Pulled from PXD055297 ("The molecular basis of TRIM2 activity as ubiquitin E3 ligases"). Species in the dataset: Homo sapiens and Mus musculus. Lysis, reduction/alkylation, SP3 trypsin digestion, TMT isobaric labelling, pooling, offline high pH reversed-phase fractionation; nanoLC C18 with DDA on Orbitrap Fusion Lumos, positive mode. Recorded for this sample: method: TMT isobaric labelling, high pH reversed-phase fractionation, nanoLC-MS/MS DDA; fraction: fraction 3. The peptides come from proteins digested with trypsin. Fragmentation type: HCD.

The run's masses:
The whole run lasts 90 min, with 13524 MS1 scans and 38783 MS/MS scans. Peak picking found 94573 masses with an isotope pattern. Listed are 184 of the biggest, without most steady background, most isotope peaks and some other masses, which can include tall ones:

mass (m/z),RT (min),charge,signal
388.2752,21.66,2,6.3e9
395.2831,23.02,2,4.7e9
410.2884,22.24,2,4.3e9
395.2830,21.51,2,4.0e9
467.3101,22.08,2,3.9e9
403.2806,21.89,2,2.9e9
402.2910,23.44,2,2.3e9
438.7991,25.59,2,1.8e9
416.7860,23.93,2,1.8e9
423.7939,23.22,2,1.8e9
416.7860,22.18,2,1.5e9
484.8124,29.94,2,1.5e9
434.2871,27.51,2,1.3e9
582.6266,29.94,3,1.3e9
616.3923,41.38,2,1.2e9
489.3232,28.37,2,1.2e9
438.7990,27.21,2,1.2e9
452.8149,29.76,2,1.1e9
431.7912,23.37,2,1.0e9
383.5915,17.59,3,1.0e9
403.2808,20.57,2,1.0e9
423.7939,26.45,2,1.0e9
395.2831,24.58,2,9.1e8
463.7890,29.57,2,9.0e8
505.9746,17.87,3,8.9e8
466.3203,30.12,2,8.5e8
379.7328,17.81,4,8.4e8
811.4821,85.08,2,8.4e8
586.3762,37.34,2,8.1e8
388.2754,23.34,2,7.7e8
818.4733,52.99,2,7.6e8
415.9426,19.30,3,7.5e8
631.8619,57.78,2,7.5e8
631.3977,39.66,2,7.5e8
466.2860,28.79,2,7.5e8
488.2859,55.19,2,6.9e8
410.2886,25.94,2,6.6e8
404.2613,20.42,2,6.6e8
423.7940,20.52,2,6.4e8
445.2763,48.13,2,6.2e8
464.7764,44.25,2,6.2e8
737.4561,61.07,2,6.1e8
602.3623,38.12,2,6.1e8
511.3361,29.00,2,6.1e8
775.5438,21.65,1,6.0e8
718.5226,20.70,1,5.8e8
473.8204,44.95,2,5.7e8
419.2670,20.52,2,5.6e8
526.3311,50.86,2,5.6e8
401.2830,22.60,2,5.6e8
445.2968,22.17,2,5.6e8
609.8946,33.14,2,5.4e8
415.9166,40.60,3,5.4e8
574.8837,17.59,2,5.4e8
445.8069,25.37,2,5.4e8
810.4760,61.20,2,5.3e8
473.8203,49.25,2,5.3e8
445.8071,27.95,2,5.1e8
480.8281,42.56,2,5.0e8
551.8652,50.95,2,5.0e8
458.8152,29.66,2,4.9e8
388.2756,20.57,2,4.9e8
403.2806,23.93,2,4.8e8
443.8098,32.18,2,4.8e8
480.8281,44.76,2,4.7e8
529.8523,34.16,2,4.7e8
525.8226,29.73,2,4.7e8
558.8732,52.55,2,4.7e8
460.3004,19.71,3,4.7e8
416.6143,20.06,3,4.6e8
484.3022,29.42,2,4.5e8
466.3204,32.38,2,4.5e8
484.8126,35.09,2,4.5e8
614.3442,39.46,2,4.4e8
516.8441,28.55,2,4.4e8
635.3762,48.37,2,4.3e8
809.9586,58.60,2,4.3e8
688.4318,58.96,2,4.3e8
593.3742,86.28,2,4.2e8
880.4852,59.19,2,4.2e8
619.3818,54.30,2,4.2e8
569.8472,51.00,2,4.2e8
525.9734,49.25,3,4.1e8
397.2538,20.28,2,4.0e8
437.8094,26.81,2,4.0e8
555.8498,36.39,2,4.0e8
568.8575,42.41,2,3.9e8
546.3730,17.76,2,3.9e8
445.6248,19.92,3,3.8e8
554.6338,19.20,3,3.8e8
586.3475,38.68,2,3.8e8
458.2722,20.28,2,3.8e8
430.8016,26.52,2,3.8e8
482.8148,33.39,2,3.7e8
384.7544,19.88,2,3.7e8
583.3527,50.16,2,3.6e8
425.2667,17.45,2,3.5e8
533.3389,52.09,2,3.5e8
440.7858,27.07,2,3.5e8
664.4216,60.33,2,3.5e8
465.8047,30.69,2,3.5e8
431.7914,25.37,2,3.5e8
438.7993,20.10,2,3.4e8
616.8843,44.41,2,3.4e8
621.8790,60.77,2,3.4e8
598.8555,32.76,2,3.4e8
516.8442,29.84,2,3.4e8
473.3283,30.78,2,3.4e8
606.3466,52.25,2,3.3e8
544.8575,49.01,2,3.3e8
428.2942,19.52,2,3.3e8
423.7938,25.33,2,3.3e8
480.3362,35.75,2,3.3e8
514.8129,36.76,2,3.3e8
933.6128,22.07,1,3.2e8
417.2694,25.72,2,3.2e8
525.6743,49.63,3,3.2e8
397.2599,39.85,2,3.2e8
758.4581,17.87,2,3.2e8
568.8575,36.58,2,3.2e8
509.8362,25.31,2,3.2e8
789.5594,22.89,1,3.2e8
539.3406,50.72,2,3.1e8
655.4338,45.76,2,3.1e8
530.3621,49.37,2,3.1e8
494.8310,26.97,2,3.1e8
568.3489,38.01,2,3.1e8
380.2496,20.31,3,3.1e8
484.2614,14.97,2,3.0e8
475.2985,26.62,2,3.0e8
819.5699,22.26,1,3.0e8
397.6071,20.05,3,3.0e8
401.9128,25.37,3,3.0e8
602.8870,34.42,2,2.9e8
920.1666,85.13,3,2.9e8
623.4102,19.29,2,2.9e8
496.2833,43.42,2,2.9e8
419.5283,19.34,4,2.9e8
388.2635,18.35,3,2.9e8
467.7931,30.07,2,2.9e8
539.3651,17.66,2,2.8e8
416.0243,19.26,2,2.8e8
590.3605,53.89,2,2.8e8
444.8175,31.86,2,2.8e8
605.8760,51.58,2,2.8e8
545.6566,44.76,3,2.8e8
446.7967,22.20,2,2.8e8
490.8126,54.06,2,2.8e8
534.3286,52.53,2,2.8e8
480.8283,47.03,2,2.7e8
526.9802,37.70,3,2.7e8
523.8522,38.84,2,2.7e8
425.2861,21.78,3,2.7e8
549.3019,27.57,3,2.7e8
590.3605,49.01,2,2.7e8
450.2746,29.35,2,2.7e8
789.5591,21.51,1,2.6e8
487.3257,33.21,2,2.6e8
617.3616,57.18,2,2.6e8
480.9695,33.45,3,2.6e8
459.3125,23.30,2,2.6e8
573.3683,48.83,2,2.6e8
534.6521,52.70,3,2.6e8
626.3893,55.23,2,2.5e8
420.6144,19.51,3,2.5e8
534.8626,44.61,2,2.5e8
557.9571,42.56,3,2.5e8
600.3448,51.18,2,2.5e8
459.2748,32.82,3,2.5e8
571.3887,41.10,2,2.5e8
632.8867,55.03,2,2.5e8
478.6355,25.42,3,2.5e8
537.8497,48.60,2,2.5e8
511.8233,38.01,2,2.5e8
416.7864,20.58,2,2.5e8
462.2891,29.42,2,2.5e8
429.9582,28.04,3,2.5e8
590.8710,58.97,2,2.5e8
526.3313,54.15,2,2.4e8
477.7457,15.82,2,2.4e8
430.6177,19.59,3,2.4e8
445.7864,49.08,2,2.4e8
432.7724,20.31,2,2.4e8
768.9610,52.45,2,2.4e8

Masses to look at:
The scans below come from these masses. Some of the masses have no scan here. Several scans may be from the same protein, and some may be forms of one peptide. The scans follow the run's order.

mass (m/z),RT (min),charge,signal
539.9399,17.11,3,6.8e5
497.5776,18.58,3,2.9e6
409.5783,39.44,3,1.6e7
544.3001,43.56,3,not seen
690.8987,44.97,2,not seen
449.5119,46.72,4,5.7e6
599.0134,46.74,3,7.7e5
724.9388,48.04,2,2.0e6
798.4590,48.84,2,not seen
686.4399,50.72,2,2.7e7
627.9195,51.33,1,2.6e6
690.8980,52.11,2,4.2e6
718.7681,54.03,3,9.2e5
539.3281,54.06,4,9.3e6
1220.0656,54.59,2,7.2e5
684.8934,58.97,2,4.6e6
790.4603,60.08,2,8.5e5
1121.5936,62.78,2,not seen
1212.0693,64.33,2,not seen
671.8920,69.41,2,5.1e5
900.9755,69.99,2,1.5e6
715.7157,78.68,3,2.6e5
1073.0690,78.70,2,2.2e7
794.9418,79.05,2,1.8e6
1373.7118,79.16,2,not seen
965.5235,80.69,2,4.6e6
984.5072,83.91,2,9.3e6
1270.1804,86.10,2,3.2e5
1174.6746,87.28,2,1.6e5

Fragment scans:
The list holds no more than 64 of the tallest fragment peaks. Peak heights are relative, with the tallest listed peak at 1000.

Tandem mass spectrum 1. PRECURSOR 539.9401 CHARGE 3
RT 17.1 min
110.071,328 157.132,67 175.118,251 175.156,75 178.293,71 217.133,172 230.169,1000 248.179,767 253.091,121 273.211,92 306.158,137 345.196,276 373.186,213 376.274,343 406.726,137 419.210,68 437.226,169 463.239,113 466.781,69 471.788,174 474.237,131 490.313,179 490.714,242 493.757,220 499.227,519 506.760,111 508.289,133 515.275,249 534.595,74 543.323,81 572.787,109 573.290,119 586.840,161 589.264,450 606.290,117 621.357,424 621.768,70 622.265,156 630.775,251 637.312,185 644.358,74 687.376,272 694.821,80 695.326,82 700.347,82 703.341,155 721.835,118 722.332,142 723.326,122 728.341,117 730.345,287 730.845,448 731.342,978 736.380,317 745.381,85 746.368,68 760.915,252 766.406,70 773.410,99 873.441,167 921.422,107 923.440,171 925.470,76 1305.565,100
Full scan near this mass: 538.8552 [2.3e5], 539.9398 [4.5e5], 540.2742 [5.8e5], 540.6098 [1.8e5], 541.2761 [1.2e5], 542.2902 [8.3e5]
Hits: {"[TMT6plex]-DEDRHDMNK[TMT6plex]": "99%"}
From: U5 small nuclear ribonucleoprotein 200 kDa helicase (Snrnp200, Q6P4T2)
Fragment assignments:
376.274 y1
490.313 y2
621.357 y3
736.380 y4
873.441 y5
437.226 y5++
515.275 y6++
572.787 y7++
637.312 y8++
345.196 b1
474.237 b2
589.264 b3
373.186 b4++
499.227 b6++
621.768 b8++
506.760 y6-NH3++
728.341 b4-NH3
490.714 b6-NH3++
110.071 H immonium
230.169 intact tag
573.290 y7++ M+1

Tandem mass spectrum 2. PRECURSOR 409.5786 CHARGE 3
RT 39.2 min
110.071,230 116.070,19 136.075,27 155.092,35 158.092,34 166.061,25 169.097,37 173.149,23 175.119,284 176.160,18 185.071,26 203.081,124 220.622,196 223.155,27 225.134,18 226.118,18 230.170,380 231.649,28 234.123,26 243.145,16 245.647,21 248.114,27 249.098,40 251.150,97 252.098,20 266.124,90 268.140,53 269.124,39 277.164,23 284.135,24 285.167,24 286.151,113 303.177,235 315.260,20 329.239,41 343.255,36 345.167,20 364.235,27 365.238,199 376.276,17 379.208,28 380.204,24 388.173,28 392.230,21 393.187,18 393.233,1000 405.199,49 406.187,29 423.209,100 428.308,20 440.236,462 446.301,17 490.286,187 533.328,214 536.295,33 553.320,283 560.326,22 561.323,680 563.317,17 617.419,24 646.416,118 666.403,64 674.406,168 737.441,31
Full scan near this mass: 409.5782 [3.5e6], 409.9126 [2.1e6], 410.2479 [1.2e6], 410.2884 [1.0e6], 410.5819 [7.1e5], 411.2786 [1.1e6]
Hits: {"[TMT6plex]-YPALLHQR": "99%"}
From: Lysophospholipase D GDPD1 (Gdpd1, Q9CRY7)
Fragment assignments:
175.119 y1
303.177 y2
440.236 y3
220.622 y3++
553.320 y4
277.164 y4++
666.403 y5
737.441 y6
393.233 b1
490.286 b2
561.323 b3
674.406 b4
158.092 y1-NH3
285.167 y2-H2O
286.151 y2-NH3
423.209 y3-NH3
536.295 y4-NH3
365.238 a1
533.328 a3
646.416 a4
169.097 int(PA)
223.155 int(LH-CO)
251.150 int(LH)
266.124 int(HQ)
364.235 int(LLH)
379.208 int(LHQ)
110.071 H immonium
136.075 Y immonium
230.170 intact tag

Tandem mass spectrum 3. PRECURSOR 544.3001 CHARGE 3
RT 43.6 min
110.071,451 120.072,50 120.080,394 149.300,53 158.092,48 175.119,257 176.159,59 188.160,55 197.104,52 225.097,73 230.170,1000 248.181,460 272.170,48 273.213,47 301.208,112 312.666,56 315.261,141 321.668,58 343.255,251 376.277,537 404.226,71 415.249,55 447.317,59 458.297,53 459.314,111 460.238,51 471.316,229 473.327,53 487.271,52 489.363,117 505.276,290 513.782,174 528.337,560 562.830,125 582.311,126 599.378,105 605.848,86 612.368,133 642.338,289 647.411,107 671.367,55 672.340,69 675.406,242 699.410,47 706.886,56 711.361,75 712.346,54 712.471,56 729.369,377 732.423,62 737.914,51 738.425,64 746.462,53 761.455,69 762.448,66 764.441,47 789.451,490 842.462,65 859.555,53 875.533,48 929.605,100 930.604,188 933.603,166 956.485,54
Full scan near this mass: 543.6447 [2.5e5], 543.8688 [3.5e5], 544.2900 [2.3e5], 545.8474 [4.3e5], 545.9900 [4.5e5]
Hits: {"[TMT6plex]-IQGFNISHTQTR": "99%"}
From: U5 small nuclear ribonucleoprotein 200 kDa helicase (Snrnp200, Q6P4T2)
Fragment assignments:
175.119 y1
404.226 y3
505.276 y4
642.338 y5
321.668 y5++
729.369 y6
842.462 y7
956.485 y8
343.255 b1
471.316 b2
528.337 b3
675.406 b4
789.451 b5
158.092 y1-NH3
487.271 y4-H2O
312.666 y5-H2O++
711.361 y6-H2O
712.346 y6-NH3
315.261 a1
647.411 a4
761.455 a5
110.071 H immonium
120.080 F immonium
230.170 intact tag

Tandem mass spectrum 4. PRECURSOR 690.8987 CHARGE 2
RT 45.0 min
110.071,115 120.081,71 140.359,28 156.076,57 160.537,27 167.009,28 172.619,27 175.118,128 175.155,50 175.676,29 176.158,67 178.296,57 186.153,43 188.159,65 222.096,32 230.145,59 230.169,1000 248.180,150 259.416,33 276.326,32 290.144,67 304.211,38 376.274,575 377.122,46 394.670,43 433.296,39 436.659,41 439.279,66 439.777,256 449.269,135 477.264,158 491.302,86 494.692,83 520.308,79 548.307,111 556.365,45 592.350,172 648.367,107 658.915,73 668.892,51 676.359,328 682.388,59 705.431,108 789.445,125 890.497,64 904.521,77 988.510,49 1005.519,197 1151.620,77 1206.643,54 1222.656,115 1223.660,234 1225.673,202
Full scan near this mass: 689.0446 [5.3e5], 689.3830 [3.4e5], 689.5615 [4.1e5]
Hits: {"[TMT6plex]-GW[Trp->Kynurenin]AQLTDK[TMT6plex]": "90%"}
From: U5 small nuclear ribonucleoprotein 200 kDa helicase (Snrnp200, Q6P4T2)
Fragment assignments:
376.274 y1
491.302 y2
592.350 y3
705.431 y4
904.521 y6
477.264 b2
548.307 b3
676.359 b4
789.445 b5
890.497 b6
1005.519 b7
449.269 a2
520.308 a3
648.367 a4
682.388 prec-NH3++
230.169 intact tag

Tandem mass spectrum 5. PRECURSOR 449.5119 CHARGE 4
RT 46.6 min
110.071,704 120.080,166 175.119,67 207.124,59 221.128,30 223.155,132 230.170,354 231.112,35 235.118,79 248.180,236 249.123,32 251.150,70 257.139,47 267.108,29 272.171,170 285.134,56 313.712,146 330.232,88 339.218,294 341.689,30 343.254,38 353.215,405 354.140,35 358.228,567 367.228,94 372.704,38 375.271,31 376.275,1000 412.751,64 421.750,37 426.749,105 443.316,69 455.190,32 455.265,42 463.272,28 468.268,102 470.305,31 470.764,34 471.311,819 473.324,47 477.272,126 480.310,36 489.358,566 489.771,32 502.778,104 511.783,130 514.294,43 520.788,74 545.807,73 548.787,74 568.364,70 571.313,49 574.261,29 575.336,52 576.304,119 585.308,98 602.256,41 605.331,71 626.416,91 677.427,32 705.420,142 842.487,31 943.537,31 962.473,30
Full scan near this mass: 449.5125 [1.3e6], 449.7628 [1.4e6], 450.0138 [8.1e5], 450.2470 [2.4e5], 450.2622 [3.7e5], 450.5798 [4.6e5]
Hits: {"[TMT6plex]-QLPHFTSEHIK[TMT6plex]": "99%"}
From: U5 small nuclear ribonucleoprotein 200 kDa helicase (Snrnp200, Q6P4T2)
Fragment assignments:
376.275 y1
489.358 y2
626.416 y3
313.712 y3++
842.487 y5
421.750 y5++
943.537 y6
545.807 y7++
358.228 b1
471.311 b2
568.364 b3
705.420 b4
353.215 b4++
426.749 b5++
477.272 b6++
520.788 b7++
585.308 b8++
463.272 y6-H2O++
605.331 y8-H2O++
468.268 b6-H2O++
511.783 b7-H2O++
576.304 b8-H2O++
330.232 a1
443.316 a2
677.427 a4
207.124 int(PH-CO)
221.128 int(FT-CO)
223.155 int(HI-CO)
231.112 int(FT-H2O)
235.118 int(PH)
249.123 int(FT)
251.150 int(HI)
257.139 int(HF-CO)
267.108 int(EH)
285.134 int(HF)
354.140 int(SEH)
455.190 int(TSEH)
110.071 H immonium
120.080 F immonium
230.170 intact tag

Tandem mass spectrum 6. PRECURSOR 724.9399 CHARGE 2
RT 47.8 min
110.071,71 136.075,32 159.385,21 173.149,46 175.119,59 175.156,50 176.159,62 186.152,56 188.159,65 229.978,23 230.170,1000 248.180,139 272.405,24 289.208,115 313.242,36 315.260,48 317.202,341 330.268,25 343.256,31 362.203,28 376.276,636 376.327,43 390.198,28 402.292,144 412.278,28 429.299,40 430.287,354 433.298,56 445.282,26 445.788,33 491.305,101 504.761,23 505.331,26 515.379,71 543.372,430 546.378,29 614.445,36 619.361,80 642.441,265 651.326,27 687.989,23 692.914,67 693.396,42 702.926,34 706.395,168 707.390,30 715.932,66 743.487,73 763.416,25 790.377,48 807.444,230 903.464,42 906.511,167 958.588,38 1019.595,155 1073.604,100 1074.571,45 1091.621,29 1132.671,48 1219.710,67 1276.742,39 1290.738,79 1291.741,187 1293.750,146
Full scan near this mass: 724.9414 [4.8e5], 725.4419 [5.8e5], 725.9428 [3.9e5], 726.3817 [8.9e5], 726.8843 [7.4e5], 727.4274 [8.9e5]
Hits: {"[TMT6plex]-SILVTSQDK[TMT6plex]": "99%"}
From: Ral guanine nucleotide dissociation stimulator (Ralgds, Q03385) (or a close relative)
Fragment assignments:
376.276 y1
491.305 y2
619.361 y3
706.395 y4
807.444 y5
906.511 y6
1019.595 y7
1132.671 y8
317.202 b1
430.287 b2
543.372 b3
642.441 b4
743.487 b5
1073.604 b8
412.278 b2-H2O
289.208 a1
402.292 a2
515.379 a3
614.445 a4
715.932 prec-H2O++
230.170 intact tag

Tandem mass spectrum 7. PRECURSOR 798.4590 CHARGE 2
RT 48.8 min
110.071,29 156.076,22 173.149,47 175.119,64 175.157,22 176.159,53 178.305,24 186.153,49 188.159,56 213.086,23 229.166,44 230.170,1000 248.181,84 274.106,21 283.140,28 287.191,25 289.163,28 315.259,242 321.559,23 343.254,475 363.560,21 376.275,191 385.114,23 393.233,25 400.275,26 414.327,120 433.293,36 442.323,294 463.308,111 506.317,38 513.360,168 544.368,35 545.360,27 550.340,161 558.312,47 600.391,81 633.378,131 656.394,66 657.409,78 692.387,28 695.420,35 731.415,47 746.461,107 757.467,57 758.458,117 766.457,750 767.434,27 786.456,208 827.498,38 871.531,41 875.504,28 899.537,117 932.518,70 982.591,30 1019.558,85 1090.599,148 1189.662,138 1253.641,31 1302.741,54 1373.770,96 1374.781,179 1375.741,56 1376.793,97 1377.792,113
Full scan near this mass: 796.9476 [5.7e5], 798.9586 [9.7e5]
Hits: {"[TMT6plex]-LVASGELM[Oxidation]SSK[TMT6plex]": "99%"}
From: U5 small nuclear ribonucleoprotein 200 kDa helicase (Snrnp200, Q6P4T2)
Fragment assignments:
376.275 y1
463.308 y2
550.340 y3
343.254 b1
442.323 b2
513.360 b3
600.391 b4
657.409 b5
786.456 b6
899.537 b7
633.378 y4-CH4SO
746.461 y5-CH4SO
875.504 y6-CH4SO
1019.558 y8-CH4SO
1090.599 y9-CH4SO
1189.662 y10-CH4SO
315.259 a1
414.327 a2
758.458 a6
766.457 prec-CH4SO++
230.170 intact tag

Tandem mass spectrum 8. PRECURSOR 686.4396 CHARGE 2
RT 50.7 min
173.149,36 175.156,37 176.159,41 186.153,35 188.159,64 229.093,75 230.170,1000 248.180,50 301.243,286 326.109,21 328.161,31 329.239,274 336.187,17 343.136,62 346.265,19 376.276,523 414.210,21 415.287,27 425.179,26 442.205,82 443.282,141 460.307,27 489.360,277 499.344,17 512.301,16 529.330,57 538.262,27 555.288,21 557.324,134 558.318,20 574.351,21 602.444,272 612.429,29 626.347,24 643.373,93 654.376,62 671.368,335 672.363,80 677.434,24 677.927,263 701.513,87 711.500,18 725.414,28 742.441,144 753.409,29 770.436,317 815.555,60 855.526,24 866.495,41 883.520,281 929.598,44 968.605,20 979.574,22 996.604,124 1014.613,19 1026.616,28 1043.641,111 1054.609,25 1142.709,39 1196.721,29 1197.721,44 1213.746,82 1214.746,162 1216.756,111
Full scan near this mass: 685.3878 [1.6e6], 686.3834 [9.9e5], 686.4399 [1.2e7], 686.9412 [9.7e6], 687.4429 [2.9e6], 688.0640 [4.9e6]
Hits: {"[TMT6plex]-VNNNVLIK[TMT6plex]": "99%"}
From: Lysophospholipase D GDPD1 (Gdpd1, Q9CRY7)
Fragment assignments:
376.276 y1
489.360 y2
602.444 y3
701.513 y4
815.555 y5
929.598 y6
1043.641 y7
329.239 b1
443.282 b2
557.324 b3
671.368 b4
770.436 b5
883.520 b6
996.604 b7
1026.616 y7-NH3
753.409 b5-NH3
866.495 b6-NH3
979.574 b7-NH3
301.243 a1
415.287 a2
529.330 a3
643.373 a4
742.441 a5
855.526 a6
968.605 a7
677.434 prec-H2O++
677.927 prec-NH3++
229.093 int(NN)
328.161 int(NNV)
343.136 int(NNN)
442.205 int(NNNV)
230.170 intact tag

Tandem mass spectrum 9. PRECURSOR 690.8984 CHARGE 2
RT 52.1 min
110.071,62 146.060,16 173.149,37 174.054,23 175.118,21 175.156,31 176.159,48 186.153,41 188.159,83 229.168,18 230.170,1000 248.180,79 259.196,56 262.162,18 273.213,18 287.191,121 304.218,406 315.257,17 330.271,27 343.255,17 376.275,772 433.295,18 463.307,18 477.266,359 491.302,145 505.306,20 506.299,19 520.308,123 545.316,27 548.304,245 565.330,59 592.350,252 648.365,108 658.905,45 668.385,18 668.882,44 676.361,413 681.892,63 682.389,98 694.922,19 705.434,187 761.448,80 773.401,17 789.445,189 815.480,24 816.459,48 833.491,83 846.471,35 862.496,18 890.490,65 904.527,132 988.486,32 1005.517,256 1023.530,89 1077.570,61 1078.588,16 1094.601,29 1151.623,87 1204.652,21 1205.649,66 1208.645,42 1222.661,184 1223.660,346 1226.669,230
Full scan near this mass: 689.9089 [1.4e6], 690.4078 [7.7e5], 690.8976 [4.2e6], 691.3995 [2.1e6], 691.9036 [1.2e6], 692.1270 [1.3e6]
Same precursor as scan 4, but 7 min later. Shared peaks include scan 4's b5, b6, b7, y1, y2, y3, y4 and y6.
Hits: {"[TMT6plex]-GW[Trp->Kynurenin]AQLTDK[TMT6plex]": "90%"}
From: U5 small nuclear ribonucleoprotein 200 kDa helicase (Snrnp200, Q6P4T2)
Fragment assignments:
376.275 y1
491.302 y2
592.350 y3
705.434 y4
833.491 y5
904.527 y6
1094.601 y7
287.191 b1
477.266 b2
548.304 b3
676.361 b4
789.445 b5
890.490 b6
1005.517 b7
815.480 y5-H2O
816.459 y5-NH3
1077.570 y7-NH3
988.486 b7-NH3
259.196 a1
520.308 a3
648.365 a4
761.448 a5
862.496 a6
681.892 prec-H2O++
682.389 prec-NH3++
230.170 intact tag

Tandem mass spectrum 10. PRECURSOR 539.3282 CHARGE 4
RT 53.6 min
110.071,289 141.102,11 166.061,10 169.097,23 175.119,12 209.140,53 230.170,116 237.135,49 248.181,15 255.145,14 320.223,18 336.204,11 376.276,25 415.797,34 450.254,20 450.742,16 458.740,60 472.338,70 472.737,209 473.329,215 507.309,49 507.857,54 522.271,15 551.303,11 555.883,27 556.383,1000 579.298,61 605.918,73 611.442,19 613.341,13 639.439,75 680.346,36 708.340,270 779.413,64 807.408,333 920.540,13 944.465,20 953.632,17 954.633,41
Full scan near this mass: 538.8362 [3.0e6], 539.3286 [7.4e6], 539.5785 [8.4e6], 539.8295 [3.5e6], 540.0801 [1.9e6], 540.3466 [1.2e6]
Hits: {"[TMT6plex]-GYEEVHVPALK[TMT6plex]PK[TMT6plex]": "99%"}
From: U5 small nuclear ribonucleoprotein 200 kDa helicase (Snrnp200, Q6P4T2)
Fragment assignments:
376.276 y1
473.329 y2
415.797 y3++
472.338 y4++
507.857 y5++
556.383 y6++
605.918 y7++
450.254 b2
579.298 b3
708.340 b4
807.408 b5
944.465 b6
472.737 b6++
522.271 b7++
551.303 a3
680.346 a4
779.413 a5
141.102 int(PA-CO)
169.097 int(PA)
209.140 int(VH-CO)
237.135 int(VH)
336.204 int(VHV)
639.439 int(PALK[TMT6plex])
110.071 H immonium
230.170 intact tag

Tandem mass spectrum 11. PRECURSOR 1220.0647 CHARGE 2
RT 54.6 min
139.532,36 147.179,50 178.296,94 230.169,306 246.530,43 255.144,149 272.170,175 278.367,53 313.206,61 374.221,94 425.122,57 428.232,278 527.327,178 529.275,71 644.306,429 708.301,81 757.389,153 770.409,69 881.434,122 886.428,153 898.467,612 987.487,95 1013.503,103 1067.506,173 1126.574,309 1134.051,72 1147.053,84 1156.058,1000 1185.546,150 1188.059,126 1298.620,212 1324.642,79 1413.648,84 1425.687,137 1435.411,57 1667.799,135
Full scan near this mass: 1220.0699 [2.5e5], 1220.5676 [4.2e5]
Hits: {"[TMT6plex]-M[Oxidation]DTDLETM[Oxidation]DLDQGGEALAPR": "90%"}
From: U5 small nuclear ribonucleoprotein 200 kDa helicase (Snrnp200, Q6P4T2)
Fragment assignments:
272.170 y2
527.327 y5
770.409 y8
898.467 y9
1013.503 y10
1126.574 y11
708.301 b4
255.144 y2-NH3
881.434 y9-NH3
1324.642 y13-CH4SO
1425.687 y14-CH4SO
428.232 b2-CH4SO
529.275 b3-CH4SO
644.306 b4-CH4SO
757.389 b5-CH4SO
886.428 b6-CH4SO
1188.059 prec-CH4SO++
230.169 intact tag

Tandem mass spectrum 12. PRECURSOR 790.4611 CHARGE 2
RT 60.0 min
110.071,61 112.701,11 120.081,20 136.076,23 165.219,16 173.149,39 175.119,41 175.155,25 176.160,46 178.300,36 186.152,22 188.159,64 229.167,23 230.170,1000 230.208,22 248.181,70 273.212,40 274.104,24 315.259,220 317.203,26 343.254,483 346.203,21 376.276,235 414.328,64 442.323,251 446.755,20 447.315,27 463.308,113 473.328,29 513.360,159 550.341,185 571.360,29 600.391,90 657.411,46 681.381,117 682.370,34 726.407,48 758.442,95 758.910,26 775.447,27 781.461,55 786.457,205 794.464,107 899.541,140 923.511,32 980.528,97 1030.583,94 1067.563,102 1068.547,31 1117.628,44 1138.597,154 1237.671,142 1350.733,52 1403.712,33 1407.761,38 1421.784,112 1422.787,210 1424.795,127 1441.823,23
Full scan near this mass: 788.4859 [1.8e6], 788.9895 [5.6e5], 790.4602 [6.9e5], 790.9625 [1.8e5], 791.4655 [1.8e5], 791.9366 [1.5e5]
Against scan 7, this peptide measures about 16.00 Da lighter. Shared peaks include that scan's b3, b4, b5, b6, b7, y1, y2 and y3.
Hits: {"[TMT6plex]-LVASGELMSSK[TMT6plex]": "99%"}
From: U5 small nuclear ribonucleoprotein 200 kDa helicase (Snrnp200, Q6P4T2)
Fragment assignments:
376.276 y1
463.308 y2
550.341 y3
681.381 y4
794.464 y5
923.511 y6
980.528 y7
1067.563 y8
1138.597 y9
1237.671 y10
343.254 b1
442.323 b2
513.360 b3
600.391 b4
657.411 b5
786.457 b6
899.541 b7
1030.583 b8
315.259 a1
414.328 a2
781.461 prec-H2O++
274.104 int(SGE)
230.170 intact tag

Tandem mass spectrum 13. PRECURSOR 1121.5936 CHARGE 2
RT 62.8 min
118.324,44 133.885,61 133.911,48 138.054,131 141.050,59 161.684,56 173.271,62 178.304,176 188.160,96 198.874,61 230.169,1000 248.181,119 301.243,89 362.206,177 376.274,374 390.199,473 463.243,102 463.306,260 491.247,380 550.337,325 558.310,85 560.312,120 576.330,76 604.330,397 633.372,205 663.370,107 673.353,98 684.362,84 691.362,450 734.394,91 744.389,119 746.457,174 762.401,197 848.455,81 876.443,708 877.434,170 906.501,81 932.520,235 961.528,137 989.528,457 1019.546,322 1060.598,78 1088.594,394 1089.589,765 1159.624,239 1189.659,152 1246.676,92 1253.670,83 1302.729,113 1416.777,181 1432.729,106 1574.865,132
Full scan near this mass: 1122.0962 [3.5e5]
Relative to scan 7, the neutral mass is about 646.27 Da heavier. Recurring here: scan 7's y1, y2 and y3. Shifted by that mass: scan 7's b1 to 989.528 (b7 here), b2 to 1088.594 (b8 here), b3 to 1159.624 (b9 here), b6 to 1432.729 (b12 here).
Hits: {"[TMT6plex]-C[Carbamidomethyl]TLSANLVASGELM[Oxidation]SSK[TMT6plex]": "99%"}
From: U5 small nuclear ribonucleoprotein 200 kDa helicase (Snrnp200, Q6P4T2)
Fragment assignments:
376.274 y1
463.306 y2
550.337 y3
390.199 b1
491.247 b2
604.330 b3
691.362 b4
762.401 b5
876.443 b6
989.528 b7
1088.594 b8
1159.624 b9
1432.729 b12
633.372 y4-CH4SO
746.457 y5-CH4SO
932.520 y7-CH4SO
1019.546 y8-CH4SO
1189.659 y10-CH4SO
1416.777 y12-CH4SO
673.353 b4-H2O
744.389 b5-H2O
362.206 a1
576.330 a3
663.370 a4
961.528 a7
1060.598 a8
1089.589 prec-CH4SO++
230.169 intact tag

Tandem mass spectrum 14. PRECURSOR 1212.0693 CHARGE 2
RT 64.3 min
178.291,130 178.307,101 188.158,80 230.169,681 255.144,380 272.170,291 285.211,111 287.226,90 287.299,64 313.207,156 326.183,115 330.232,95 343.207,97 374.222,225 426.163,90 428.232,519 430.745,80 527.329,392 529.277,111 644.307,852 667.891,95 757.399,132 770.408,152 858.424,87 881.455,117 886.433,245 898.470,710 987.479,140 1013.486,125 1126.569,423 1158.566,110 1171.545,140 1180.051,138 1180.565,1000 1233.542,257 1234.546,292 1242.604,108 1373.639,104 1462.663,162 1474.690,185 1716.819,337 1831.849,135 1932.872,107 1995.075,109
Relative to scan 11, this peptide measures about 15.99 Da lighter. Recurring here: that scan's y2, y5, y8, y9, y10 and y11.
Hits: {"[TMT6plex]-M[Oxidation]DTDLETMDLDQGGEALAPR": "65%", "[TMT6plex]-MDTDLETM[Oxidation]DLDQGGEALAPR": "25%"}
From: U5 small nuclear ribonucleoprotein 200 kDa helicase (Snrnp200, Q6P4T2)
Fragment assignments under the best match:
272.170 y2
343.207 y3
527.329 y5
770.408 y8
898.470 y9
1013.486 y10
1126.569 y11
858.424 y16++
255.144 y2-NH3
326.183 y3-NH3
881.455 y9-NH3
428.232 b2-CH4SO
529.277 b3-CH4SO
644.307 b4-CH4SO
886.433 b6-CH4SO
987.479 b7-CH4SO
1233.542 b9-CH4SO
230.169 intact tag
1234.546 b9-CH4SO M+1

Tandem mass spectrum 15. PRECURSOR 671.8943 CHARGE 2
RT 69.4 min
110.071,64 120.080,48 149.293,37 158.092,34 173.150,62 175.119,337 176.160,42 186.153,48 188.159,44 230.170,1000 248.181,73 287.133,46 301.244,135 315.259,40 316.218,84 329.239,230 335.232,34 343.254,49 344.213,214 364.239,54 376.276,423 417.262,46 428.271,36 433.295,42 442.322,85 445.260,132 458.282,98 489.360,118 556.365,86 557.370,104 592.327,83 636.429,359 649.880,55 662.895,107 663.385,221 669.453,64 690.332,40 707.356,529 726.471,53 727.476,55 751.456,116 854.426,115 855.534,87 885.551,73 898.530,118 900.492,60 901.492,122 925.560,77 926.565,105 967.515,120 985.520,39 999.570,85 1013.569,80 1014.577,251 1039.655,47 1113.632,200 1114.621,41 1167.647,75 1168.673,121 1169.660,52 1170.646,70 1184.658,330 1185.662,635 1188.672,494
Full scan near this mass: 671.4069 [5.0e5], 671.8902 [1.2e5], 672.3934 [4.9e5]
Hits: {"[TMT6plex]-NTFDFIK[TMT6plex]": "99%"}
From: U5 small nuclear ribonucleoprotein 200 kDa helicase (Snrnp200, Q6P4T2)
Fragment assignments:
376.276 y1
489.360 y2
636.429 y3
751.456 y4
898.530 y5
999.570 y6
344.213 b1
445.260 b2
592.327 b3
707.356 b4
854.426 b5
967.515 b6
690.332 b4-NH3
316.218 a1
417.262 a2
663.385 prec-NH3++
120.080 F immonium
230.170 intact tag

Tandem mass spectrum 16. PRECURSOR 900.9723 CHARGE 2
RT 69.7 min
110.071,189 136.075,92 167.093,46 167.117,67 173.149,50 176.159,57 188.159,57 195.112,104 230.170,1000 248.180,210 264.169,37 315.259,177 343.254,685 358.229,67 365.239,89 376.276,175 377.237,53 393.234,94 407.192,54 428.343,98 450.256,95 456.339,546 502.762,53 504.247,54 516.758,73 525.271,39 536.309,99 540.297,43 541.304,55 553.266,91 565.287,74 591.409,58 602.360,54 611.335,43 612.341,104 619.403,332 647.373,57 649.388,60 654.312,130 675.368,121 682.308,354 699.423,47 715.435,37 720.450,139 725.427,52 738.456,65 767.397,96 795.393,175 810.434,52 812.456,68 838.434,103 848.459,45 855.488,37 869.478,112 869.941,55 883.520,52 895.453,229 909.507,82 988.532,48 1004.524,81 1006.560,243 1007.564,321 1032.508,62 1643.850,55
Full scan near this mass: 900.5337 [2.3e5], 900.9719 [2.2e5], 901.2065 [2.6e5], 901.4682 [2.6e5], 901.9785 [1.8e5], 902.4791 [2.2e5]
Hits: {"[TMT6plex]-YC[Carbamidomethyl]ELPPYLC[Carbamidomethyl]K[TMT6plex]": "99%"}
From: Lysophospholipase D GDPD1 (Gdpd1, Q9CRY7)
Fragment assignments:
376.276 y1
536.309 y2
649.388 y3
812.456 y4
909.507 y5
1006.560 y6
393.234 b1
553.266 b2
682.308 b3
795.393 b4
365.239 a1
525.271 a2
654.312 a3
767.397 a4
136.075 Y immonium
230.170 intact tag

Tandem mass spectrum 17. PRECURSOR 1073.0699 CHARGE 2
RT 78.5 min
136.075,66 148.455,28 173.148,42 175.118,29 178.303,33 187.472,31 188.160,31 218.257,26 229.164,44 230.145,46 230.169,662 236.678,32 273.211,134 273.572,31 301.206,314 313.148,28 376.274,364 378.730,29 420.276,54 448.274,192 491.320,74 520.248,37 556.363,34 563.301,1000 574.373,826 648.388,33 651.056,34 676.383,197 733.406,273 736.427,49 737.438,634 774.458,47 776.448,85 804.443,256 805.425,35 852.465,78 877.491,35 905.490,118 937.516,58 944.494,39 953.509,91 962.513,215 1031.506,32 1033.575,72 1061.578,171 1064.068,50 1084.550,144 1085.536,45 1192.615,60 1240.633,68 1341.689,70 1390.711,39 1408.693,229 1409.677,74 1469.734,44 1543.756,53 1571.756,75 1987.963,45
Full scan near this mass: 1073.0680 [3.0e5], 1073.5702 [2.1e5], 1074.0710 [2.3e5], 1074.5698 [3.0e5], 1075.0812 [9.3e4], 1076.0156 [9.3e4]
Hits: {"[TMT6plex]-AFDLGATGVMTDYPTK[TMT6plex]": "99%"}
From: Lysophospholipase D GDPD1 (Gdpd1, Q9CRY7)
Fragment assignments:
376.274 y1
574.373 y3
737.438 y4
852.465 y5
953.509 y6
1084.550 y7
1240.633 y9
1341.689 y10
1469.734 y12
301.206 b1
448.274 b2
563.301 b3
676.383 b4
733.406 b5
804.443 b6
905.490 b7
962.513 b8
1061.578 b9
1192.615 b10
1408.693 b12
1571.756 b13
556.363 y3-H2O
944.494 b8-H2O
273.211 a1
420.276 a2
648.388 a4
776.448 a6
877.491 a7
1543.756 a13
1064.068 prec-H2O++
136.075 Y immonium
230.169 intact tag

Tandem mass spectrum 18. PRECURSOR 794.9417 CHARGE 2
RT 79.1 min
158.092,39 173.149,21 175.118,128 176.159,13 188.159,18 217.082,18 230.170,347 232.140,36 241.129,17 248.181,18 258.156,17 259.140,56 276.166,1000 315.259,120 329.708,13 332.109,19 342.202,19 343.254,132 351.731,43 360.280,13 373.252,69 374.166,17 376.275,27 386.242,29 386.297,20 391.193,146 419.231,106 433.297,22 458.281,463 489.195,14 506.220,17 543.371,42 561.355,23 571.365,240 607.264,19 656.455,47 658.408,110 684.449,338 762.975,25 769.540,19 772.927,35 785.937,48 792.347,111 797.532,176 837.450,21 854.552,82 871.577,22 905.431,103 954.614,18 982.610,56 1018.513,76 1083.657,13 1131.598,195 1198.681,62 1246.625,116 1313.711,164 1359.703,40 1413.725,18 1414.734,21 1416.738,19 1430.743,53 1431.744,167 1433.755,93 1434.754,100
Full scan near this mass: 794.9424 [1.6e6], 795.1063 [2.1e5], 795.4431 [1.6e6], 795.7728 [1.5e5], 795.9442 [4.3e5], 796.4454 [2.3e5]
Hits: {"[TMT6plex]-IDLLLGQTDDTR": "99%"}
From: U5 small nuclear ribonucleoprotein 200 kDa helicase (Snrnp200, Q6P4T2)
Fragment assignments:
175.118 y1
276.166 y2
391.193 y3
506.220 y4
607.264 y5
792.347 y7
905.431 y8
1018.513 y9
1131.598 y10
1246.625 y11
343.254 b1
458.281 b2
571.365 b3
684.449 b4
797.532 b5
854.552 b6
982.610 b7
1083.657 b8
1198.681 b9
1313.711 b10
158.092 y1-NH3
258.156 y2-H2O
259.140 y2-NH3
374.166 y3-NH3
489.195 y4-NH3
315.259 a1
543.371 a3
656.455 a4
769.540 a5
954.614 a7
785.937 prec-H2O++
217.082 int(TD)
332.109 int(TDD)
342.202 int(DLL)
230.170 intact tag

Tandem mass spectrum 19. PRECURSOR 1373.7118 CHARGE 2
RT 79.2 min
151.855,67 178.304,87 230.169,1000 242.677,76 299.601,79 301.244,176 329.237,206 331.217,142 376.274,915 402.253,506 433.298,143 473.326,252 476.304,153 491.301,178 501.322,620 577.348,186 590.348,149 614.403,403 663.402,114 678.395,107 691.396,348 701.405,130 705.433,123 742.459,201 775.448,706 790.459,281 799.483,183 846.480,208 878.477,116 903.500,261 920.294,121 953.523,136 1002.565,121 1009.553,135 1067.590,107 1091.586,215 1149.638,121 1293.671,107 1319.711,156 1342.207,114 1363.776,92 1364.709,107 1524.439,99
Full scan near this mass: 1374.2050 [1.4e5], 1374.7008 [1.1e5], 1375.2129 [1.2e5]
Hits: {"[TMT6plex]-VFNTVYNSDDNVFVGAPTGSGK[TMT6plex]": "99%"}
From: U5 small nuclear ribonucleoprotein 200 kDa helicase (Snrnp200, Q6P4T2)
Fragment assignments:
376.274 y1
433.298 y2
577.348 y4
678.395 y5
775.448 y6
846.480 y7
903.500 y8
1002.565 y9
1149.638 y10
329.237 b1
476.304 b2
590.348 b3
691.396 b4
790.459 b5
953.523 b6
301.244 a1
663.402 a4
1364.709 prec-H2O++
230.169 intact tag

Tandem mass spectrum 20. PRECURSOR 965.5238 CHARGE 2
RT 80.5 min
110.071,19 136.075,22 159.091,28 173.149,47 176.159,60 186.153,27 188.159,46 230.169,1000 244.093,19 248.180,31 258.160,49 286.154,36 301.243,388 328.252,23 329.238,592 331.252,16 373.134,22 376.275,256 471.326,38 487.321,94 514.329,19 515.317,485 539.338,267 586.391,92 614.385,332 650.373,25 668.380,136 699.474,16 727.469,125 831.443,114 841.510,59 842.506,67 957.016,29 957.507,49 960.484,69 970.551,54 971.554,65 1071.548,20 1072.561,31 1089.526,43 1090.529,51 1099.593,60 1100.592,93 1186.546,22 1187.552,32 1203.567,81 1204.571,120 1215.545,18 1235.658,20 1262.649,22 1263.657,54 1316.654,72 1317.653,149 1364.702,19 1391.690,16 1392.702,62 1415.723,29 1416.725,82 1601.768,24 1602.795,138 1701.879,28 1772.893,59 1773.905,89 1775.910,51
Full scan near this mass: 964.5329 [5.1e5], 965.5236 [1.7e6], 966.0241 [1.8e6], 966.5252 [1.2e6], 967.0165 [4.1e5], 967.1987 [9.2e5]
Hits: {"[TMT6plex]-VWVLNEEYEYK[TMT6plex]": "99%"}
From: Lysophospholipase D GDPD1 (Gdpd1, Q9CRY7)
Fragment assignments:
376.275 y1
539.338 y2
668.380 y3
831.443 y4
960.484 y5
1089.526 y6
1203.567 y7
1316.654 y8
1415.723 y9
329.238 b1
515.317 b2
614.385 b3
727.469 b4
841.510 b5
970.551 b6
1099.593 b7
1262.649 b8
1391.690 b9
650.373 y3-H2O
1186.546 y7-NH3
301.243 a1
487.321 a2
586.391 a3
699.474 a4
244.093 int(NE)
258.160 int(WV-CO)
286.154 int(WV)
373.134 int(NEE)
136.075 Y immonium
159.091 W immonium
230.169 intact tag
971.554 b6 M+1
1090.529 y6 M+1
1187.552 y7-NH3 M+1

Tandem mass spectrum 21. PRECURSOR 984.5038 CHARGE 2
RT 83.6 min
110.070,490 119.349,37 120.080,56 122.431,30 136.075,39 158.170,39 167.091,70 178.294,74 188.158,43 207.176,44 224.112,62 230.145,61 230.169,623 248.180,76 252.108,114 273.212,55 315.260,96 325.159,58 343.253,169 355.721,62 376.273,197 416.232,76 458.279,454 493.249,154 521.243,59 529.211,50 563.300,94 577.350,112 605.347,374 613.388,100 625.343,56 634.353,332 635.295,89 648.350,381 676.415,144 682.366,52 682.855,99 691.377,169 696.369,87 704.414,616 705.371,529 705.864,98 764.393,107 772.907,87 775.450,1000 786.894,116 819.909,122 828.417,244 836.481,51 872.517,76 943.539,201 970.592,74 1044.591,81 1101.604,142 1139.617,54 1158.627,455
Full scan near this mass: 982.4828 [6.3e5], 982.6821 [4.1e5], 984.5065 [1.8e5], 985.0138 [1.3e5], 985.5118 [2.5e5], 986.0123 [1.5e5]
Hits: {"[TMT6plex]-LDFVAPATGGHNYTLY": "99%"}
From: U5 small nuclear ribonucleoprotein 200 kDa helicase (Snrnp200, Q6P4T2)
Fragment assignments:
343.253 b1
458.279 b2
605.347 b3
704.414 b4
775.450 b5
943.539 b7
1044.591 b8
1101.604 b9
1158.627 b10
648.350 b11++
705.371 b12++
786.894 b13++
696.369 b12-H2O++
828.417 b14-H2O++
315.260 a1
577.350 a3
676.415 a4
224.112 int(HN-CO)
252.108 int(HN)
521.243 int(PATGGH)
110.070 H immonium
120.080 F immonium
136.075 Y immonium
230.169 intact tag

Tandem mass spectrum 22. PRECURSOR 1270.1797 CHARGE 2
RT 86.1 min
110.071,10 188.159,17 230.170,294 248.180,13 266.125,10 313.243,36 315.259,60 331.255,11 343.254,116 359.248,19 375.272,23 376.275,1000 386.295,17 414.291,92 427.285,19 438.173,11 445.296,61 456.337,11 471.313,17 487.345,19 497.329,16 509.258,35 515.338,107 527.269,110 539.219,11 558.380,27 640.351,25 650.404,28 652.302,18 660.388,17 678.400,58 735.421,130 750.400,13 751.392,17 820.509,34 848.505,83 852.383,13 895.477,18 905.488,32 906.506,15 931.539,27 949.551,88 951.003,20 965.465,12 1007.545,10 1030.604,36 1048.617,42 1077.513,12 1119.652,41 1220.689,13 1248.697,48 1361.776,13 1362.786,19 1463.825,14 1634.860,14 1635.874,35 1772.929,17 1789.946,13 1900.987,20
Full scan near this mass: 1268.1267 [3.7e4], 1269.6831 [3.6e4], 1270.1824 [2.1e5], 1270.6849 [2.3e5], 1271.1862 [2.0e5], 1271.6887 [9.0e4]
Hits: {"[TMT6plex]-LATYGITVAELTGDHQLC[Trioxidation]K[TMT6plex]": "90%"}
From: U5 small nuclear ribonucleoprotein 200 kDa helicase (Snrnp200, Q6P4T2)
Fragment assignments:
376.275 y1
527.269 y2
640.351 y3
1077.513 y7
343.254 b1
414.291 b2
515.338 b3
678.400 b4
735.421 b5
848.505 b6
949.551 b7
1048.617 b8
1119.652 b9
1248.697 b10
1361.776 b11
1634.860 b14
359.248 y1-NH3
509.258 y2-H2O
750.400 y4-H2O
751.392 y4-NH3
497.329 b3-H2O
660.388 b4-H2O
931.539 b7-H2O
1030.604 b8-H2O
315.259 a1
386.295 a2
487.345 a3
650.404 a4
820.509 a6
266.125 int(HQ)
438.173 int(GDHQ)
110.071 H immonium
230.170 intact tag
1362.786 b11 M+1

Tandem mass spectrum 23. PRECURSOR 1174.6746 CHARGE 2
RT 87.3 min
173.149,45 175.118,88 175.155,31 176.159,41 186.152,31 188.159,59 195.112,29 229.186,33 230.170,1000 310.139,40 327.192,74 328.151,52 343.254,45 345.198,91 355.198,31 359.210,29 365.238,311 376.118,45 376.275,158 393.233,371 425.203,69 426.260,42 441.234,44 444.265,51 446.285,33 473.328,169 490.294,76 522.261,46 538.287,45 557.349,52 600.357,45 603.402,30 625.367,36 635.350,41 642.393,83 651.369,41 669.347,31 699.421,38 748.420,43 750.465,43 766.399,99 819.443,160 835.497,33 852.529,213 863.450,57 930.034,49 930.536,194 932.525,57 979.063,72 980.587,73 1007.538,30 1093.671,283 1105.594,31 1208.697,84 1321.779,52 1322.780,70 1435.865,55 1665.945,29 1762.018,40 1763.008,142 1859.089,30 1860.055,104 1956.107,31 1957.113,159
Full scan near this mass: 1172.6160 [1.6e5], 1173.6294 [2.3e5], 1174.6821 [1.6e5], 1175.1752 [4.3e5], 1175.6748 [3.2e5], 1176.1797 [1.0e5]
Hits: {"[TMT6plex]-YPPPTELLDLQPLPVSALR": "99%"}
From: U5 small nuclear ribonucleoprotein 200 kDa helicase (Snrnp200, Q6P4T2)
Fragment assignments:
175.118 y1
642.393 y6
852.529 y8
980.587 y9
1093.671 y10
1208.697 y11
1321.779 y12
1762.018 y16
930.034 y17++
1956.107 y18
393.233 b1
625.367 y6-NH3
835.497 y8-NH3
365.238 a1
310.139 int(PTE-H2O)
328.151 int(PTE)
355.198 int(PVSA)
425.203 int(PPTE)
441.234 int(PTEL)
538.287 int(PPTEL)
651.369 int(PPTELL)
669.347 int(PTELLD)
230.170 intact tag
1322.780 y12 M+1

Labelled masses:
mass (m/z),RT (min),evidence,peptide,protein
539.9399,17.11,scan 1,[TMT6plex]-DEDRHDMNK[TMT6plex],Snrnp200
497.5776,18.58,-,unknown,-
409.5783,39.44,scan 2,[TMT6plex]-YPALLHQR,Gdpd1
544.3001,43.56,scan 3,[TMT6plex]-IQGFNISHTQTR,Snrnp200
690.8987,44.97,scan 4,[TMT6plex]-GW[Trp->Kynurenin]AQLTDK[TMT6plex],Snrnp200
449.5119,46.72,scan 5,[TMT6plex]-QLPHFTSEHIK[TMT6plex],Snrnp200
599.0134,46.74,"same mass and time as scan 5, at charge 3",[TMT6plex]-QLPHFTSEHIK[TMT6plex],Snrnp200
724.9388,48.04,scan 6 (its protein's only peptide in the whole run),[TMT6plex]-SILVTSQDK[TMT6plex],Ralgds (or a close relative) (rests on one peptide)
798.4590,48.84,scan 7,[TMT6plex]-LVASGELM[Oxidation]SSK[TMT6plex],Snrnp200
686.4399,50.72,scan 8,[TMT6plex]-VNNNVLIK[TMT6plex],Gdpd1
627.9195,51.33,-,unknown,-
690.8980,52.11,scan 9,[TMT6plex]-GW[Trp->Kynurenin]AQLTDK[TMT6plex],Snrnp200
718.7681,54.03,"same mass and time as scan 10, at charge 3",[TMT6plex]-GYEEVHVPALK[TMT6plex]PK[TMT6plex],Snrnp200
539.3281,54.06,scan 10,[TMT6plex]-GYEEVHVPALK[TMT6plex]PK[TMT6plex],Snrnp200
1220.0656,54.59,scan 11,[TMT6plex]-M[Oxidation]DTDLETM[Oxidation]DLDQGGEALAPR,Snrnp200
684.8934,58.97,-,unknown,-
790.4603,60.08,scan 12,[TMT6plex]-LVASGELMSSK[TMT6plex],Snrnp200
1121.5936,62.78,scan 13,[TMT6plex]-C[Carbamidomethyl]TLSANLVASGELM[Oxidation]SSK[TMT6plex],Snrnp200
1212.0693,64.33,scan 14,[TMT6plex]-M[Oxidation]DTDLETMDLDQGGEALAPR (site uncertain),Snrnp200
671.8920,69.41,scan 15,[TMT6plex]-NTFDFIK[TMT6plex],Snrnp200
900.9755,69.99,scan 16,[TMT6plex]-YC[Carbamidomethyl]ELPPYLC[Carbamidomethyl]K[TMT6plex],Gdpd1
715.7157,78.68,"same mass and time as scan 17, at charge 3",[TMT6plex]-AFDLGATGVMTDYPTK[TMT6plex],Gdpd1
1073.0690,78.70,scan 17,[TMT6plex]-AFDLGATGVMTDYPTK[TMT6plex],Gdpd1
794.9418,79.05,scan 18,[TMT6plex]-IDLLLGQTDDTR,Snrnp200
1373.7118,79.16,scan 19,[TMT6plex]-VFNTVYNSDDNVFVGAPTGSGK[TMT6plex],Snrnp200
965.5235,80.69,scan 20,[TMT6plex]-VWVLNEEYEYK[TMT6plex],Gdpd1
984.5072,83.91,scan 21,[TMT6plex]-LDFVAPATGGHNYTLY,Snrnp200
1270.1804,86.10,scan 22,[TMT6plex]-LATYGITVAELTGDHQLC[Trioxidation]K[TMT6plex],Snrnp200
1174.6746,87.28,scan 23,[TMT6plex]-YPPPTELLDLQPLPVSALR,Snrnp200

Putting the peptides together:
- Scans 1, 3, 4, 5, 7, 9, 10, 11, 12, 13, 14, 15, 18, 19, 21, 22 and 23: 14 peptides of U5 small nuclear ribonucleoprotein 200 kDa helicase (Snrnp200, Q6P4T2). These scans cover residues 75-83, 157-168, 238-254, 313-319, 387-406, 441-453, 559-577, 1103-1110, 1295-1313, 1335-1356, 1527-1538, 1962-1972 and 2092-2107 of its 2136 residues.
- Scans 2, 8, 16, 17 and 20: 5 peptides of Lysophospholipase D GDPD1 (Gdpd1, Q9CRY7). These scans cover residues 26-33, 106-115, 154-161, 277-287 and 289-304 of its 314 residues.